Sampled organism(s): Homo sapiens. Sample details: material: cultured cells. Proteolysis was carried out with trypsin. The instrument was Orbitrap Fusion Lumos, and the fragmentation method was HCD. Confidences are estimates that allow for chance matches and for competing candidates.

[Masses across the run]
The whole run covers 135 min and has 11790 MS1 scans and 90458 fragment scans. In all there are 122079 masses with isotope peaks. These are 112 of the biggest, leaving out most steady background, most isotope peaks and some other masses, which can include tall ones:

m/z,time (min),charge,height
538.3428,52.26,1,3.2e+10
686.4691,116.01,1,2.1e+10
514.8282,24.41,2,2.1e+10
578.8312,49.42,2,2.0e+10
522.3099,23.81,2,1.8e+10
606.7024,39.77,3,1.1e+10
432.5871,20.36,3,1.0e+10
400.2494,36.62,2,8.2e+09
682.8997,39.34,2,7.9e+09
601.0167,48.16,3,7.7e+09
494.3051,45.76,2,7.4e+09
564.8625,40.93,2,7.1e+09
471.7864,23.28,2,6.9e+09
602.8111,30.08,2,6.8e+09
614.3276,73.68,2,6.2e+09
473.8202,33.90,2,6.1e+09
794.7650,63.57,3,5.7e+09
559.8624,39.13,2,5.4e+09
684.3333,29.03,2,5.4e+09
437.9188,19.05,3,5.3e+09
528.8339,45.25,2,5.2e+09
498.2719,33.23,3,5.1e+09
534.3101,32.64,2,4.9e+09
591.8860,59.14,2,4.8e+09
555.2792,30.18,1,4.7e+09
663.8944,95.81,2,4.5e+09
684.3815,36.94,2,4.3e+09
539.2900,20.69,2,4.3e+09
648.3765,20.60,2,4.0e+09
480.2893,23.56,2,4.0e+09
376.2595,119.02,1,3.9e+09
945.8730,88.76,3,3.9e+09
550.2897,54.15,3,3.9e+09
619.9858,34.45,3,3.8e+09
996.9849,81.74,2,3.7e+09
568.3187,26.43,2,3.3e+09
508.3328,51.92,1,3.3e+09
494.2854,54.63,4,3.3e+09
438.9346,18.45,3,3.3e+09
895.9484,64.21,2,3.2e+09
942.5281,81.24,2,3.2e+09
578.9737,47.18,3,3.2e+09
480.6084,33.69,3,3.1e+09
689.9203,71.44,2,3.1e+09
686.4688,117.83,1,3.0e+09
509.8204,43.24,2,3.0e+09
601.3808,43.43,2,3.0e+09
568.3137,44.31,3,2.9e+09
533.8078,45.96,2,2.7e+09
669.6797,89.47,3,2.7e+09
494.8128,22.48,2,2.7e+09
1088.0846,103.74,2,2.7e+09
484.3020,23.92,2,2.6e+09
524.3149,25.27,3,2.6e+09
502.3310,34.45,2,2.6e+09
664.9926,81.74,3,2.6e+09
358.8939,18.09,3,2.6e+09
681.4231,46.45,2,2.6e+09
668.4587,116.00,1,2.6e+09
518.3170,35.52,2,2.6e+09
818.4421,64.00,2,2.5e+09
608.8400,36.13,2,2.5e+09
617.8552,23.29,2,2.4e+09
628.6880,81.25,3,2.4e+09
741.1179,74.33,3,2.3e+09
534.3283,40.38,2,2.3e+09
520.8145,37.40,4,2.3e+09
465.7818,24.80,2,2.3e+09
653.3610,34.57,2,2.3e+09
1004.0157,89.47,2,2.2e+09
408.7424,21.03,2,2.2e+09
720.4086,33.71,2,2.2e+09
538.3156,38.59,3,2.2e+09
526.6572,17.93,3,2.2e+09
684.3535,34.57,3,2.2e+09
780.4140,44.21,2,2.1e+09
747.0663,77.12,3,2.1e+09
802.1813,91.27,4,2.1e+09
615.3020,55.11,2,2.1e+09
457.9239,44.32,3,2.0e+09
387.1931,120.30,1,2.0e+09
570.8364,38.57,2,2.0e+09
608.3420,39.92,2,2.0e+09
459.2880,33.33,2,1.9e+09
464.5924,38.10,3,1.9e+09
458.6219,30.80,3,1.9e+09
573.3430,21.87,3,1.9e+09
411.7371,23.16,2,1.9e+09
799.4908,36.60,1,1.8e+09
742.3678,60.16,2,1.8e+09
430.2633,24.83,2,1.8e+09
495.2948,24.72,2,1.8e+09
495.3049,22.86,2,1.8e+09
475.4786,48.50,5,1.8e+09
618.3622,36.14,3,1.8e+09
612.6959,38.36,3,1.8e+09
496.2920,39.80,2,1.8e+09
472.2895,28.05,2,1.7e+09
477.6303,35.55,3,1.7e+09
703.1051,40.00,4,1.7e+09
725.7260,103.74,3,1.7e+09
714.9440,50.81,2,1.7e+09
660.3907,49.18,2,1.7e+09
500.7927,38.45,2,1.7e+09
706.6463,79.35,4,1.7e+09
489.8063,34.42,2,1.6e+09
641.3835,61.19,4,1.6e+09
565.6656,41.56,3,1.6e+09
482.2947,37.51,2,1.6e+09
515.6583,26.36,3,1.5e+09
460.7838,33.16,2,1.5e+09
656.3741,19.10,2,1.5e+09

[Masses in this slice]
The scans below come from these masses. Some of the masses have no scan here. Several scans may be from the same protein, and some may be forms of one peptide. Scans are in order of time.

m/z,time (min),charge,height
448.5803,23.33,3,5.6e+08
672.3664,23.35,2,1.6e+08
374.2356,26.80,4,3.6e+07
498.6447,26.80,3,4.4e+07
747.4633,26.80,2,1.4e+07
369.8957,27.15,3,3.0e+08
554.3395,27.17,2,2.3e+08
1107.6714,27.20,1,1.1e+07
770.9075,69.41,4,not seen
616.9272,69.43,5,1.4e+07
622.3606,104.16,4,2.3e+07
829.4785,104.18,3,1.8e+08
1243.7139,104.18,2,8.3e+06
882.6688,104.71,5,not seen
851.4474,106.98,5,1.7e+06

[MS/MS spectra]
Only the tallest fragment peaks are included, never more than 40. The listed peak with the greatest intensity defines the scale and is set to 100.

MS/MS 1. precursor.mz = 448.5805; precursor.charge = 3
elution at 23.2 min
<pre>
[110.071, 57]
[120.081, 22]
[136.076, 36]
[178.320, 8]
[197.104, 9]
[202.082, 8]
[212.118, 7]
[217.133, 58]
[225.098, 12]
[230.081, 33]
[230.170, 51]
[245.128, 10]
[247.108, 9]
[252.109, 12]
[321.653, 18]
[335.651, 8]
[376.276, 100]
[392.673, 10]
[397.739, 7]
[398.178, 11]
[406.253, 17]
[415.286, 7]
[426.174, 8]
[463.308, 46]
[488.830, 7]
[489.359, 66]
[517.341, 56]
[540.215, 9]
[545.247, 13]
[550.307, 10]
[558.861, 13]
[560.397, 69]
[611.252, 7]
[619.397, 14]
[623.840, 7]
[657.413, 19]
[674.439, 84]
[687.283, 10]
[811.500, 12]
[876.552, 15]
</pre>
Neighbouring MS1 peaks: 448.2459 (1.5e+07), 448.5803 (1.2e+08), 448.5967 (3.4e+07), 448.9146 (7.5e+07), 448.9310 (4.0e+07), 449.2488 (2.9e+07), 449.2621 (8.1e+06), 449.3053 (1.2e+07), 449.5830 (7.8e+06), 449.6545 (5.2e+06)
Identified fragments: 376.276 -> y1, 489.359 -> y2, 560.397 -> y3, 674.439 -> y4, 811.500 -> y5, 406.253 -> y5 2+, 550.307 -> y8 2+, 623.840 -> y9 2+, 245.128 -> b2, 335.651 -> b6 2+, 392.673 -> b7 2+, 657.413 -> y4-NH3, 397.739 -> y5-NH3 2+, 217.133 -> a2, 197.104 -> SH-CO internal, 202.082 -> SN internal, 225.098 -> SH internal, 252.109 -> HN internal, 426.174 -> SNSH internal, 110.071 -> Imm-H, 120.081 -> Imm-F, 230.170 -> cleaved tag
ID: PFSNSHNALK(+229.16)
Confidence: 0.99
Source protein: Creatine kinase B-type (CKB, P12277)

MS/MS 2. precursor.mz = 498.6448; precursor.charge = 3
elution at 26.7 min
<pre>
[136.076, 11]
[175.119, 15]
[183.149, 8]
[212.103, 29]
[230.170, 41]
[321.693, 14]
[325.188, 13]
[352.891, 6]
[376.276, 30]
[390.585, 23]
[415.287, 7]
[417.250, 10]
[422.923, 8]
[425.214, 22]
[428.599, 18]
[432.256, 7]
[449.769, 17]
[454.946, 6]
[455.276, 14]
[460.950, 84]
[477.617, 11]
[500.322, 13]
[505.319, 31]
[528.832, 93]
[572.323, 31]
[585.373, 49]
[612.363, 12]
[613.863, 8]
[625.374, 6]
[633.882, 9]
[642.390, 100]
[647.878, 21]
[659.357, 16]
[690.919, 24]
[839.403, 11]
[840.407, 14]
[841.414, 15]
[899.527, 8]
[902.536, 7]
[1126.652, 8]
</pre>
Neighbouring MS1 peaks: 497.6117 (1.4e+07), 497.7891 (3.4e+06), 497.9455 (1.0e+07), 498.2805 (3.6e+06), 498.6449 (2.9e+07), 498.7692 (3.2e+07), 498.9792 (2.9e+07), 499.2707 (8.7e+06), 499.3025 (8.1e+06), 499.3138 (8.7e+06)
Identified fragments: 376.276 -> y1, 505.319 -> y2, 321.693 -> y3 2+, 500.322 -> y4 2+, 528.832 -> y5 2+, 585.373 -> y6 2+, 390.585 -> y6 3+, 428.599 -> y7 3+, 690.919 -> y8 2+, 460.950 -> y8 3+, 325.188 -> b3, 633.882 -> y7-NH3 2+, 183.149 -> a2, 212.103 -> PN internal, 415.287 -> GK(+229.16) internal, 230.170 -> cleaved tag
ID: LPNLGK(+229.16)HEK(+229.16)
Confidence: 0.99
Source protein: Creatine kinase B-type (CKB, P12277)

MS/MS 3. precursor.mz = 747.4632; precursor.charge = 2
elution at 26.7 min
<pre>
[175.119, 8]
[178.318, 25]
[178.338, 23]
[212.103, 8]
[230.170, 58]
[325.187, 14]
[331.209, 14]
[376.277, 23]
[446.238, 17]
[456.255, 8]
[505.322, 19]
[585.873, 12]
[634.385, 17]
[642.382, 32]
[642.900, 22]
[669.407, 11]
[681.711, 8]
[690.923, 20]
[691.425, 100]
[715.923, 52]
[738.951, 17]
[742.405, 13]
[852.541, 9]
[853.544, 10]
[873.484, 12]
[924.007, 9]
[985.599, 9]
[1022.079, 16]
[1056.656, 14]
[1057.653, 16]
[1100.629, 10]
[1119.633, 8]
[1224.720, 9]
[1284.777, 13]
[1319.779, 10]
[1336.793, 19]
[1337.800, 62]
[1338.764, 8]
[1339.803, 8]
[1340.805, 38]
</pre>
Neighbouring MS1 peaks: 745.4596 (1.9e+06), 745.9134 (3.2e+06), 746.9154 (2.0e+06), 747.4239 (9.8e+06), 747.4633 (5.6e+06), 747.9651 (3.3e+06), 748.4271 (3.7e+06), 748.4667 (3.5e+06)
Same neutral mass as scan 2, in a different charge state and at about the same time. The peaks in common include that scan's b3, y1, y2 and y8 2+.
Identified fragments: 376.277 -> y1, 505.322 -> y2, 642.382 -> y3, 1056.656 -> y5, 690.923 -> y8 2+, 325.187 -> b3, 852.541 -> b6, 1100.629 -> b8-H2O, 738.951 -> parent-NH3 2+, 230.170 -> cleaved tag, 1057.653 -> y5 isotope
ID: LPNLGK(+229.16)HEK(+229.16)
Confidence: 0.99
Source protein: Creatine kinase B-type (CKB, P12277)

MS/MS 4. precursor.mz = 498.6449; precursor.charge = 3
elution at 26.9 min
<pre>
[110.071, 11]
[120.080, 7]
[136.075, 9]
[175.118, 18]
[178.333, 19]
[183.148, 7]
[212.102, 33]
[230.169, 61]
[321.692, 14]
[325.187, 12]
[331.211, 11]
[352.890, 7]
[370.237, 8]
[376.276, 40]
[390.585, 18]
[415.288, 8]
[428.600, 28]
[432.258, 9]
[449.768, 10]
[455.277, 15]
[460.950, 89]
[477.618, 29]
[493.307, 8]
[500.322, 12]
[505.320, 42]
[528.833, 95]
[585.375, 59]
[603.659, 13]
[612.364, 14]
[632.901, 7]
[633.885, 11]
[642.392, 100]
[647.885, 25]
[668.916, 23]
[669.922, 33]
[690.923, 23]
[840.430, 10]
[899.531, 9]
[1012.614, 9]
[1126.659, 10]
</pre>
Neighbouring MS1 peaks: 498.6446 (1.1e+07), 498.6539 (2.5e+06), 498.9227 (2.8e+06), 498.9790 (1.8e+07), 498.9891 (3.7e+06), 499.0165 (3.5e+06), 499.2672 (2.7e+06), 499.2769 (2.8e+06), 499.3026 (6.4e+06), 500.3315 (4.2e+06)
The same precursor as scan 2 and at about the same time. The peaks in common include that scan's y3 2+, y4 2+, y5 2+, y6 2+, y6 3+, y7 3+, y8 2+ and y8 3+.
Identified fragments: 376.276 -> y1, 505.320 -> y2, 321.692 -> y3 2+, 500.322 -> y4 2+, 528.833 -> y5 2+, 585.375 -> y6 2+, 390.585 -> y6 3+, 642.392 -> y7 2+, 428.600 -> y7 3+, 690.923 -> y8 2+, 460.950 -> y8 3+, 325.187 -> b3, 633.885 -> y7-NH3 2+, 183.148 -> a2, 212.102 -> PN internal, 415.288 -> GK(+229.16) internal, 110.071 -> Imm-H, 230.169 -> cleaved tag
ID: LPNLGK(+229.16)HEK(+229.16)
Confidence: 0.99
Source protein: Creatine kinase B-type (CKB, P12277)

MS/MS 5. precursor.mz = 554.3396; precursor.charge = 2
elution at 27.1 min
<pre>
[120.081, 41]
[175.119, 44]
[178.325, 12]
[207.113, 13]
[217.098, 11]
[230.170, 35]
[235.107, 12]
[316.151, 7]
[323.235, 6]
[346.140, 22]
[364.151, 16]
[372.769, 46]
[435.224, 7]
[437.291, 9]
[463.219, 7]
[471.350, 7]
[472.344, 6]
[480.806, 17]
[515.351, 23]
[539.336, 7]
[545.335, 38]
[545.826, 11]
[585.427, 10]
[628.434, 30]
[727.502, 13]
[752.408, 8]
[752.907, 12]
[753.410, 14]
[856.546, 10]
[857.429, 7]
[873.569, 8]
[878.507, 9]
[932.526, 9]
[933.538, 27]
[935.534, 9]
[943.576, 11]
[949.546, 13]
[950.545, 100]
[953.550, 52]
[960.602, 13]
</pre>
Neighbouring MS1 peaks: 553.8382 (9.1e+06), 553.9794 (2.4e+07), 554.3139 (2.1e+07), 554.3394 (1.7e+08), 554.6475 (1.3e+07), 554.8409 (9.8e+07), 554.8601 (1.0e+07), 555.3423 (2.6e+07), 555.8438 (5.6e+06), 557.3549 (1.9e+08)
Identified fragments: 175.119 -> y1, 372.769 -> y4 2+, 873.569 -> y5, 437.291 -> y5 2+, 960.602 -> y6, 480.806 -> y6 2+, 235.107 -> b2, 364.151 -> b3, 463.219 -> b4, 515.351 -> y2-NH3, 628.434 -> y3-NH3, 727.502 -> y4-NH3, 856.546 -> y5-NH3, 943.576 -> y6-NH3, 217.098 -> b2-H2O, 346.140 -> b3-H2O, 207.113 -> a2, 435.224 -> a4, 545.335 -> parent-H2O 2+, 545.826 -> parent-NH3 2+, 316.151 -> SEV internal, 471.350 -> LK(+229.16) internal, 120.081 -> Imm-F, 230.170 -> cleaved tag
ID: FSEVLK(+229.16)R
Confidence: 0.98
Source protein: Creatine kinase B-type (CKB, P12277)

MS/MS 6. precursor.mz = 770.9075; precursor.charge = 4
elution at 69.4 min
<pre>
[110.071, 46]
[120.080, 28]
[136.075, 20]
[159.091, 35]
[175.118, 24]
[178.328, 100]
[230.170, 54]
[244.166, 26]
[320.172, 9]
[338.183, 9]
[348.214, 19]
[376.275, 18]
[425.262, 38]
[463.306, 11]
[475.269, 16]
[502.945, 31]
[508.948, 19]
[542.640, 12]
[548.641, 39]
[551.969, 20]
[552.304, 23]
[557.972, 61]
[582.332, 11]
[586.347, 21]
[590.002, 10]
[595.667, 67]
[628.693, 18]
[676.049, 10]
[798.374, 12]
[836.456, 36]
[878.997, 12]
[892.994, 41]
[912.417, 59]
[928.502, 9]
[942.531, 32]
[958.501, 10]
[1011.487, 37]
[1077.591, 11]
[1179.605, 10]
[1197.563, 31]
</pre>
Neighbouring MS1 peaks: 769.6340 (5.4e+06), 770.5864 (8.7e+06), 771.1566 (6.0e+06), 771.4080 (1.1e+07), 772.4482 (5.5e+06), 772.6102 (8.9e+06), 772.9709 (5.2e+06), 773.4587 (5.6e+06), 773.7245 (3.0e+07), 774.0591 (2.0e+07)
Identified fragments: 175.118 -> y1, 425.262 -> y3, 798.374 -> y6, 912.417 -> y7, 1011.487 -> y8, 1197.563 -> y9, 1179.605 -> y17 2+, 475.269 -> b8 3+, 508.948 -> b9 3+, 836.456 -> b10 2+, 557.972 -> b10 3+, 892.994 -> b11 2+, 595.667 -> b11 3+, 942.531 -> b12 2+, 628.693 -> b12 3+, 110.071 -> Imm-H, 120.080 -> Imm-F, 159.091 -> Imm-W, 230.170 -> cleaved tag
ID: (+229.16)-GIWHNDNK(+229.16)TFLVWVNEEDHLR
Confidence: 0.99
Source protein: Creatine kinase B-type (CKB, P12277)

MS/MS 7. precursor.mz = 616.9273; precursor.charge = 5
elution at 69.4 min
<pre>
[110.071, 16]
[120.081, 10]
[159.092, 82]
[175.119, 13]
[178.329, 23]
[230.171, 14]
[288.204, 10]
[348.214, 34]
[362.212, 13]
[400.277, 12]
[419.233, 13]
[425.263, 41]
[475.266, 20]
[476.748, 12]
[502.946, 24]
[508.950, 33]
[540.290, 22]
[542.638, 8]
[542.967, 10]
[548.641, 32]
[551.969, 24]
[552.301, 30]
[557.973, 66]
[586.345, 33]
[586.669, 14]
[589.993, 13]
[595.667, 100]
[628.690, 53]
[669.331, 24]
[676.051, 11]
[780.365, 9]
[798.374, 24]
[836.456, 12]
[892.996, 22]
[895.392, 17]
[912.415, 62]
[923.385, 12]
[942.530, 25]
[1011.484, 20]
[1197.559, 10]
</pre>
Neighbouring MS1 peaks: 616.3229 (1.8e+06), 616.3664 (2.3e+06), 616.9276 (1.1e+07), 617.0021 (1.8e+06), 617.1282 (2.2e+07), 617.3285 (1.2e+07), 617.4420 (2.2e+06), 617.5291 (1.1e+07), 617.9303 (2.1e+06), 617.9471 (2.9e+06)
Same neutral mass as scan 6, at another charge and at about the same time. Shared peaks include scan 6's b12 2+, b12 3+, y1, y3, y6, y7, y8 and y9.
Identified fragments: 175.119 -> y1, 288.204 -> y2, 425.263 -> y3, 540.290 -> y4, 669.331 -> y5, 798.374 -> y6, 912.415 -> y7, 1011.484 -> y8, 1197.559 -> y9, 400.277 -> b2, 362.212 -> b4 2+, 419.233 -> b5 2+, 476.748 -> b6 2+, 475.266 -> b8 3+, 508.950 -> b9 3+, 836.456 -> b10 2+, 557.973 -> b10 3+, 892.996 -> b11 2+, 595.667 -> b11 3+, 942.530 -> b12 2+, 628.690 -> b12 3+, 780.365 -> y6-H2O, 895.392 -> y7-NH3, 110.071 -> Imm-H, 120.081 -> Imm-F, 159.092 -> Imm-W, 230.171 -> cleaved tag
ID: (+229.16)-GIWHNDNK(+229.16)TFLVWVNEEDHLR
Confidence: 0.99
Source protein: Creatine kinase B-type (CKB, P12277)

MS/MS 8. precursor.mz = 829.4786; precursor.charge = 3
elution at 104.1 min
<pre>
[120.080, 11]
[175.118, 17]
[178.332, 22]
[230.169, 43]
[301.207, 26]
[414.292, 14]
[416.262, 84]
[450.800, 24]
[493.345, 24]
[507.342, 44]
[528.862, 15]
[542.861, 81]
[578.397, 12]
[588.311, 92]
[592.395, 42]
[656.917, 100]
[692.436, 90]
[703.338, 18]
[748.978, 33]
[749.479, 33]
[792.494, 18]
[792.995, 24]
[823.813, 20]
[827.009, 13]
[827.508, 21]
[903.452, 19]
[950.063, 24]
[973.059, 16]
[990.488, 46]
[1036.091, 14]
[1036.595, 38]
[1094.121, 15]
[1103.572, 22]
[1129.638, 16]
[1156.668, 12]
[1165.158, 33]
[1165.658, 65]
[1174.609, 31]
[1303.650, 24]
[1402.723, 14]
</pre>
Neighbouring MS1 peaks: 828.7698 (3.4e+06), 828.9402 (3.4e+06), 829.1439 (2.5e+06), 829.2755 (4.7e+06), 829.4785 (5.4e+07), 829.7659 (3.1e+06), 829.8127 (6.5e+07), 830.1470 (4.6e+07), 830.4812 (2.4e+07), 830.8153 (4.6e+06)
Identified fragments: 175.118 -> y1, 416.262 -> y4, 588.311 -> y6, 703.338 -> y7, 903.452 -> y9, 990.488 -> y10, 1103.572 -> y11, 1174.609 -> y12, 1303.650 -> y13, 1402.723 -> y14, 301.207 -> b1, 414.292 -> b2, 450.800 -> b4 2+, 507.342 -> b5 2+, 542.861 -> b6 2+, 592.395 -> b7 2+, 656.917 -> b8 2+, 692.436 -> b9 2+, 748.978 -> b10 2+, 792.494 -> b11 2+, 950.063 -> b14 2+, 1036.091 -> b16 2+, 1156.668 -> b19 2+, 827.009 -> b12-H2O 2+, 823.813 -> parent-NH3 3+, 230.169 -> cleaved tag, 749.479 -> b10 2+ isotope, 792.995 -> b11 2+ isotope, 827.508 -> b12-H2O 2+ isotope
ID: (+229.16)-AIEK(+229.16)LAVEALSSLDGDLAGR
Confidence: 0.99
Source protein: Creatine kinase B-type (CKB, P12277)

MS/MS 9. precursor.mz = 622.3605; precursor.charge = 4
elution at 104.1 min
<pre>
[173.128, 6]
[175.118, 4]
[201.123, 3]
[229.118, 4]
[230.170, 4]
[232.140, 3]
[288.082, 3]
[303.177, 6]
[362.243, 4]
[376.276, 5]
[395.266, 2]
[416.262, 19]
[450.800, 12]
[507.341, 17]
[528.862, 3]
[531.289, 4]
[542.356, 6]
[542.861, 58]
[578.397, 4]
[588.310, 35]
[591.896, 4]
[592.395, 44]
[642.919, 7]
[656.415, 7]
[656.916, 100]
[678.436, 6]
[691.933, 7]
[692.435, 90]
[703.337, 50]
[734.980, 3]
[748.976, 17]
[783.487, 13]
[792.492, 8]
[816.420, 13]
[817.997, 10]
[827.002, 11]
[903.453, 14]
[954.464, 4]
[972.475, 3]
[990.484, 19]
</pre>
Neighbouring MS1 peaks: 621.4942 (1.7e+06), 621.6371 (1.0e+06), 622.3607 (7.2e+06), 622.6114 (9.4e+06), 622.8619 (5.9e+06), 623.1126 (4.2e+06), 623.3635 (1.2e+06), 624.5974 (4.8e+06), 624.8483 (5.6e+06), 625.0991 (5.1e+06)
The same neutral mass as scan 8, in a different charge state and at about the same time. Shared peaks include that scan's b10 2+, b11 2+, y1, y4, y6, y7, y9 and y10.
Identified fragments: 175.118 -> y1, 232.140 -> y2, 303.177 -> y3, 416.262 -> y4, 531.289 -> y5, 588.310 -> y6, 703.337 -> y7, 816.420 -> y8, 903.453 -> y9, 990.484 -> y10, 450.800 -> b4 2+, 507.341 -> b5 2+, 542.861 -> b6 2+, 592.395 -> b7 2+, 656.916 -> b8 2+, 692.435 -> b9 2+, 748.976 -> b10 2+, 792.492 -> b11 2+, 972.475 -> y10-H2O, 783.487 -> b11-H2O 2+, 827.002 -> b12-H2O 2+, 173.128 -> LS-CO internal, 201.123 -> LS internal, 229.118 -> VE internal, 288.082 -> DGD internal, 230.170 -> cleaved tag
ID: (+229.16)-AIEK(+229.16)LAVEALSSLDGDLAGR
Confidence: 0.99
Source protein: Creatine kinase B-type (CKB, P12277)

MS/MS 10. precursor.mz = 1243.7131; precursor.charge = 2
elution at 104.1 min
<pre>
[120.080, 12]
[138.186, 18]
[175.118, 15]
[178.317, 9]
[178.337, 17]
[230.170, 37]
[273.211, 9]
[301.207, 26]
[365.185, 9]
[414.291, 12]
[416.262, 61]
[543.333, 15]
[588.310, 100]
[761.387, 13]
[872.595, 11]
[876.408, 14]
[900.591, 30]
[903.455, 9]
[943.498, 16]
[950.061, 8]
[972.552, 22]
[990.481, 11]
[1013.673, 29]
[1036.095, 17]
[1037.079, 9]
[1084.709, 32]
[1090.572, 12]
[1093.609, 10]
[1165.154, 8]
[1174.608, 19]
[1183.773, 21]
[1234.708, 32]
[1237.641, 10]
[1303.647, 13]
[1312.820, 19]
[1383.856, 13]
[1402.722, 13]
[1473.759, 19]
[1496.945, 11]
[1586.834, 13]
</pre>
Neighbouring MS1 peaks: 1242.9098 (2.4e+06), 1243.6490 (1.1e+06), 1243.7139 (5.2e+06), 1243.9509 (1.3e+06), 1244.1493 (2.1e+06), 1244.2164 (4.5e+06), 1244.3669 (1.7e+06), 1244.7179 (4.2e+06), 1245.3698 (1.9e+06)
Same neutral mass as scan 9, in a different charge state and at about the same time. The peaks in common include scan 9's y1, y4, y6, y9 and y10.
Identified fragments: 175.118 -> y1, 416.262 -> y4, 588.310 -> y6, 903.455 -> y9, 990.481 -> y10, 1174.608 -> y12, 1303.647 -> y13, 1402.722 -> y14, 1473.759 -> y15, 1586.834 -> y16, 972.552 -> y17 2+, 1037.079 -> y18 2+, 1093.609 -> y19 2+, 301.207 -> b1, 414.291 -> b2, 543.333 -> b3, 900.591 -> b4, 1013.673 -> b5, 1084.709 -> b6, 1183.773 -> b7, 1312.820 -> b8, 1383.856 -> b9, 1496.945 -> b10, 950.061 -> b14 2+, 1036.095 -> b16 2+, 273.211 -> a1, 872.595 -> a4, 1234.708 -> parent-H2O 2+, 230.170 -> cleaved tag
ID: (+229.16)-AIEK(+229.16)LAVEALSSLDGDLAGR
Confidence: 0.99
Source protein: Creatine kinase B-type (CKB, P12277)

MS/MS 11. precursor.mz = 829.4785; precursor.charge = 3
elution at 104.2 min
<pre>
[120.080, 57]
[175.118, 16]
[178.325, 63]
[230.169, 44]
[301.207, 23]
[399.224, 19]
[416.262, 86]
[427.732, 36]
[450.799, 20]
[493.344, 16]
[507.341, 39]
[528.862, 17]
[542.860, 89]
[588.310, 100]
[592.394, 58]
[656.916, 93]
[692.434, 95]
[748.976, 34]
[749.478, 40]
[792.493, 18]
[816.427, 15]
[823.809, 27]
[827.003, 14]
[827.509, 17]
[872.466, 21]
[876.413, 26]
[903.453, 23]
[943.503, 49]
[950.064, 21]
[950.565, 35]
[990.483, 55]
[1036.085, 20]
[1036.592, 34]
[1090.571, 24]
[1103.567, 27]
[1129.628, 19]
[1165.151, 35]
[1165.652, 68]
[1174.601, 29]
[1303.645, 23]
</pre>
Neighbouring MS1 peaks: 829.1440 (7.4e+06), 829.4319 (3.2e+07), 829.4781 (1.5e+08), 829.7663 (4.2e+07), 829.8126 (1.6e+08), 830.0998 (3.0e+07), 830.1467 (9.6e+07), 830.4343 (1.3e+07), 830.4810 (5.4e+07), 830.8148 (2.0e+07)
The same precursor as scan 8 and at about the same time. Recurring here: scan 8's y1, y4, y6, y9, y10, y11, y12 and y13.
Identified fragments: 175.118 -> y1, 416.262 -> y4, 588.310 -> y6, 816.427 -> y8, 903.453 -> y9, 990.483 -> y10, 1103.567 -> y11, 1174.601 -> y12, 1303.645 -> y13, 301.207 -> b1, 450.799 -> b4 2+, 507.341 -> b5 2+, 542.860 -> b6 2+, 592.394 -> b7 2+, 656.916 -> b8 2+, 692.434 -> b9 2+, 748.976 -> b10 2+, 792.493 -> b11 2+, 950.064 -> b14 2+, 1036.085 -> b16 2+, 827.003 -> b12-H2O 2+, 823.809 -> parent-NH3 3+, 230.169 -> cleaved tag, 749.478 -> b10 2+ isotope, 827.509 -> b12-H2O 2+ isotope, 950.565 -> b14 2+ isotope, 1036.592 -> b16 2+ isotope
ID: (+229.16)-AIEK(+229.16)LAVEALSSLDGDLAGR
Confidence: 0.99
Source protein: Creatine kinase B-type (CKB, P12277)

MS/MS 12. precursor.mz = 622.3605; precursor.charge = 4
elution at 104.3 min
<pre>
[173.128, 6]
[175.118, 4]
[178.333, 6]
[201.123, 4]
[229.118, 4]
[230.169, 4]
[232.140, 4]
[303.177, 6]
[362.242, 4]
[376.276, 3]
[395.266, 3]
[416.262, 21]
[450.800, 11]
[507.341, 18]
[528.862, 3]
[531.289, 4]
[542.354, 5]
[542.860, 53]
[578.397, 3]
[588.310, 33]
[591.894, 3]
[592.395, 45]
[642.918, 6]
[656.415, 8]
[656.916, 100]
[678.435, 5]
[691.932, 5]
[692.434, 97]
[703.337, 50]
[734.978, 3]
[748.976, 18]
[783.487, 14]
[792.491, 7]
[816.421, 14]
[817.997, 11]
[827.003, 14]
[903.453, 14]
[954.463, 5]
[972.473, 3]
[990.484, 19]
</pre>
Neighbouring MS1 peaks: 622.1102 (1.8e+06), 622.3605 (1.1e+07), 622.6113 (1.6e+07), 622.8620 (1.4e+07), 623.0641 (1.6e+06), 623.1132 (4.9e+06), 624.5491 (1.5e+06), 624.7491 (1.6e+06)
The same precursor as scan 9 and at about the same time. Recurring here: that scan's y3, y4, y5, y6, y7, y8, y9 and y10.
Identified fragments: 175.118 -> y1, 232.140 -> y2, 303.177 -> y3, 416.262 -> y4, 531.289 -> y5, 588.310 -> y6, 703.337 -> y7, 816.421 -> y8, 903.453 -> y9, 990.484 -> y10, 450.800 -> b4 2+, 507.341 -> b5 2+, 542.860 -> b6 2+, 592.395 -> b7 2+, 656.916 -> b8 2+, 692.434 -> b9 2+, 748.976 -> b10 2+, 792.491 -> b11 2+, 972.473 -> y10-H2O, 783.487 -> b11-H2O 2+, 827.003 -> b12-H2O 2+, 173.128 -> LS-CO internal, 201.123 -> LS internal, 229.118 -> VE internal, 230.169 -> cleaved tag
ID: (+229.16)-AIEK(+229.16)LAVEALSSLDGDLAGR
Confidence: 0.99
Source protein: Creatine kinase B-type (CKB, P12277)

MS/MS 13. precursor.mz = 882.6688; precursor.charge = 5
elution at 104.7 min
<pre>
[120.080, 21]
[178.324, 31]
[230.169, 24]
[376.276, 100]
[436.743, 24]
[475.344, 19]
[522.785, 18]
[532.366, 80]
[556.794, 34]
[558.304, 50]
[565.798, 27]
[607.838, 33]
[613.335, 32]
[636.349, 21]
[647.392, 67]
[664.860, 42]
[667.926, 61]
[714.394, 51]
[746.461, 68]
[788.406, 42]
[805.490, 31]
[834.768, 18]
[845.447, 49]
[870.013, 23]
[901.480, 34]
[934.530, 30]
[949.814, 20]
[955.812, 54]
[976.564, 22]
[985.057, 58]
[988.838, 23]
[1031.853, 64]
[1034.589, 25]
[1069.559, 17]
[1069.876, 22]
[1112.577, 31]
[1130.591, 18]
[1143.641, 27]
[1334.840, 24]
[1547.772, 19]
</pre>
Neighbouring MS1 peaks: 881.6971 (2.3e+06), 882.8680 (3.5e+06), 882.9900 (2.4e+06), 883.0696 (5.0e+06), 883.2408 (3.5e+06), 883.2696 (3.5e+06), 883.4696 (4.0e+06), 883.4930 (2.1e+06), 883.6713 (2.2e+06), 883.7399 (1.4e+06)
Identified fragments: 376.276 -> y1, 475.344 -> y2, 532.366 -> y3, 647.392 -> y4, 746.461 -> y5, 976.564 -> y7, 436.743 -> b7 2+, 522.785 -> b9 2+, 558.304 -> b10 2+, 607.838 -> b11 2+, 636.349 -> b12 2+, 664.860 -> b13 2+, 714.394 -> b14 2+, 845.447 -> b16 2+, 834.768 -> b24 3+, 955.812 -> b27 3+, 988.838 -> b28 3+, 1031.853 -> b29 3+, 120.080 -> Imm-F, 230.169 -> cleaved tag
ID: (+229.16)-RGTGGVDTAAVGGVFDVSNADRLGFSEVELVQMVVDGVK(+229.16)
Confidence: 0.99
Source protein: Creatine kinase B-type (CKB, P12277)

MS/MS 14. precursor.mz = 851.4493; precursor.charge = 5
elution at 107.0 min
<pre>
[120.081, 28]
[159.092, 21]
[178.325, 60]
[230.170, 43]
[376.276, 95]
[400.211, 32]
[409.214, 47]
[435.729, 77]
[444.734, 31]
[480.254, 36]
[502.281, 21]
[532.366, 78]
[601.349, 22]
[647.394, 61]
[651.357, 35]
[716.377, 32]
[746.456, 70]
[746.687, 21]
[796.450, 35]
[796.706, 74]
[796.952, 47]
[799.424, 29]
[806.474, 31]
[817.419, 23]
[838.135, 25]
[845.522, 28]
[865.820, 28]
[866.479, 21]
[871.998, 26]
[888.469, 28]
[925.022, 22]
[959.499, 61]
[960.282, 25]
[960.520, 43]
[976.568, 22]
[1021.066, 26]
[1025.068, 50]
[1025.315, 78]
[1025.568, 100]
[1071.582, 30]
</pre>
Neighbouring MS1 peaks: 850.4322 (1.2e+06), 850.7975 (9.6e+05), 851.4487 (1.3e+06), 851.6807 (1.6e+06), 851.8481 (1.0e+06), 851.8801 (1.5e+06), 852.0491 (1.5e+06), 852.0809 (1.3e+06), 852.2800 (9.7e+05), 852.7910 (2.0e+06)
Compared with scan 13, the neutral mass is about 156.10 Da lighter. The peaks in common include scan 13's y1, y3, y4, y5 and y7.
Identified fragments: 376.276 -> y1, 532.366 -> y3, 647.394 -> y4, 746.456 -> y5, 845.522 -> y6, 976.568 -> y7, 502.281 -> b4, 601.349 -> b5, 716.377 -> b6, 817.419 -> b7, 888.469 -> b8, 959.499 -> b9, 799.424 -> b7-H2O, 120.081 -> Imm-F, 230.170 -> cleaved tag
ID: (+229.16)-GTGGVDTAAVGGVFDVSNADRLGFSEVELVQMVVDGVK(+229.16)
Confidence: 0.90
Source protein: Creatine kinase B-type (CKB, P12277)

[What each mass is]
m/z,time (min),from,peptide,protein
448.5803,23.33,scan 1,PFSNSHNALK(+229.16),CKB
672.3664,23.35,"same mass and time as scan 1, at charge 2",PFSNSHNALK(+229.16),CKB
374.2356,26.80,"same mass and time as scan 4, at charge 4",LPNLGK(+229.16)HEK(+229.16),CKB
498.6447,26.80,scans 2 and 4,LPNLGK(+229.16)HEK(+229.16),CKB
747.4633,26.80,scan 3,LPNLGK(+229.16)HEK(+229.16),CKB
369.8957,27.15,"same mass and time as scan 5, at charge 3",FSEVLK(+229.16)R,CKB
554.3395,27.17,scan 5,FSEVLK(+229.16)R,CKB
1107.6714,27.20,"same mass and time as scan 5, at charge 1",FSEVLK(+229.16)R,CKB
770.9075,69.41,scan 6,(+229.16)-GIWHNDNK(+229.16)TFLVWVNEEDHLR,CKB
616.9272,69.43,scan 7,(+229.16)-GIWHNDNK(+229.16)TFLVWVNEEDHLR,CKB
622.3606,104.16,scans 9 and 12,(+229.16)-AIEK(+229.16)LAVEALSSLDGDLAGR,CKB
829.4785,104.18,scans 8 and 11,(+229.16)-AIEK(+229.16)LAVEALSSLDGDLAGR,CKB
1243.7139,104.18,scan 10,(+229.16)-AIEK(+229.16)LAVEALSSLDGDLAGR,CKB
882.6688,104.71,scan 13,(+229.16)-RGTGGVDTAAVGGVFDVSNADRLGFSEVELVQMVVDGVK(+229.16),CKB
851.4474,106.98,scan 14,(+229.16)-GTGGVDTAAVGGVFDVSNADRLGFSEVELVQMVVDGVK(+229.16),CKB

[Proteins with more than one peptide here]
- Scans 1, 2, 3, 4, 5, 6, 7, 8, 9, 10, 11, 12, 13 and 14: 7 peptides of Creatine kinase B-type (CKB, P12277). These scans cover residues 2-11, 153-172, 216-236, 299-314 and 320-358 of its 381 residues.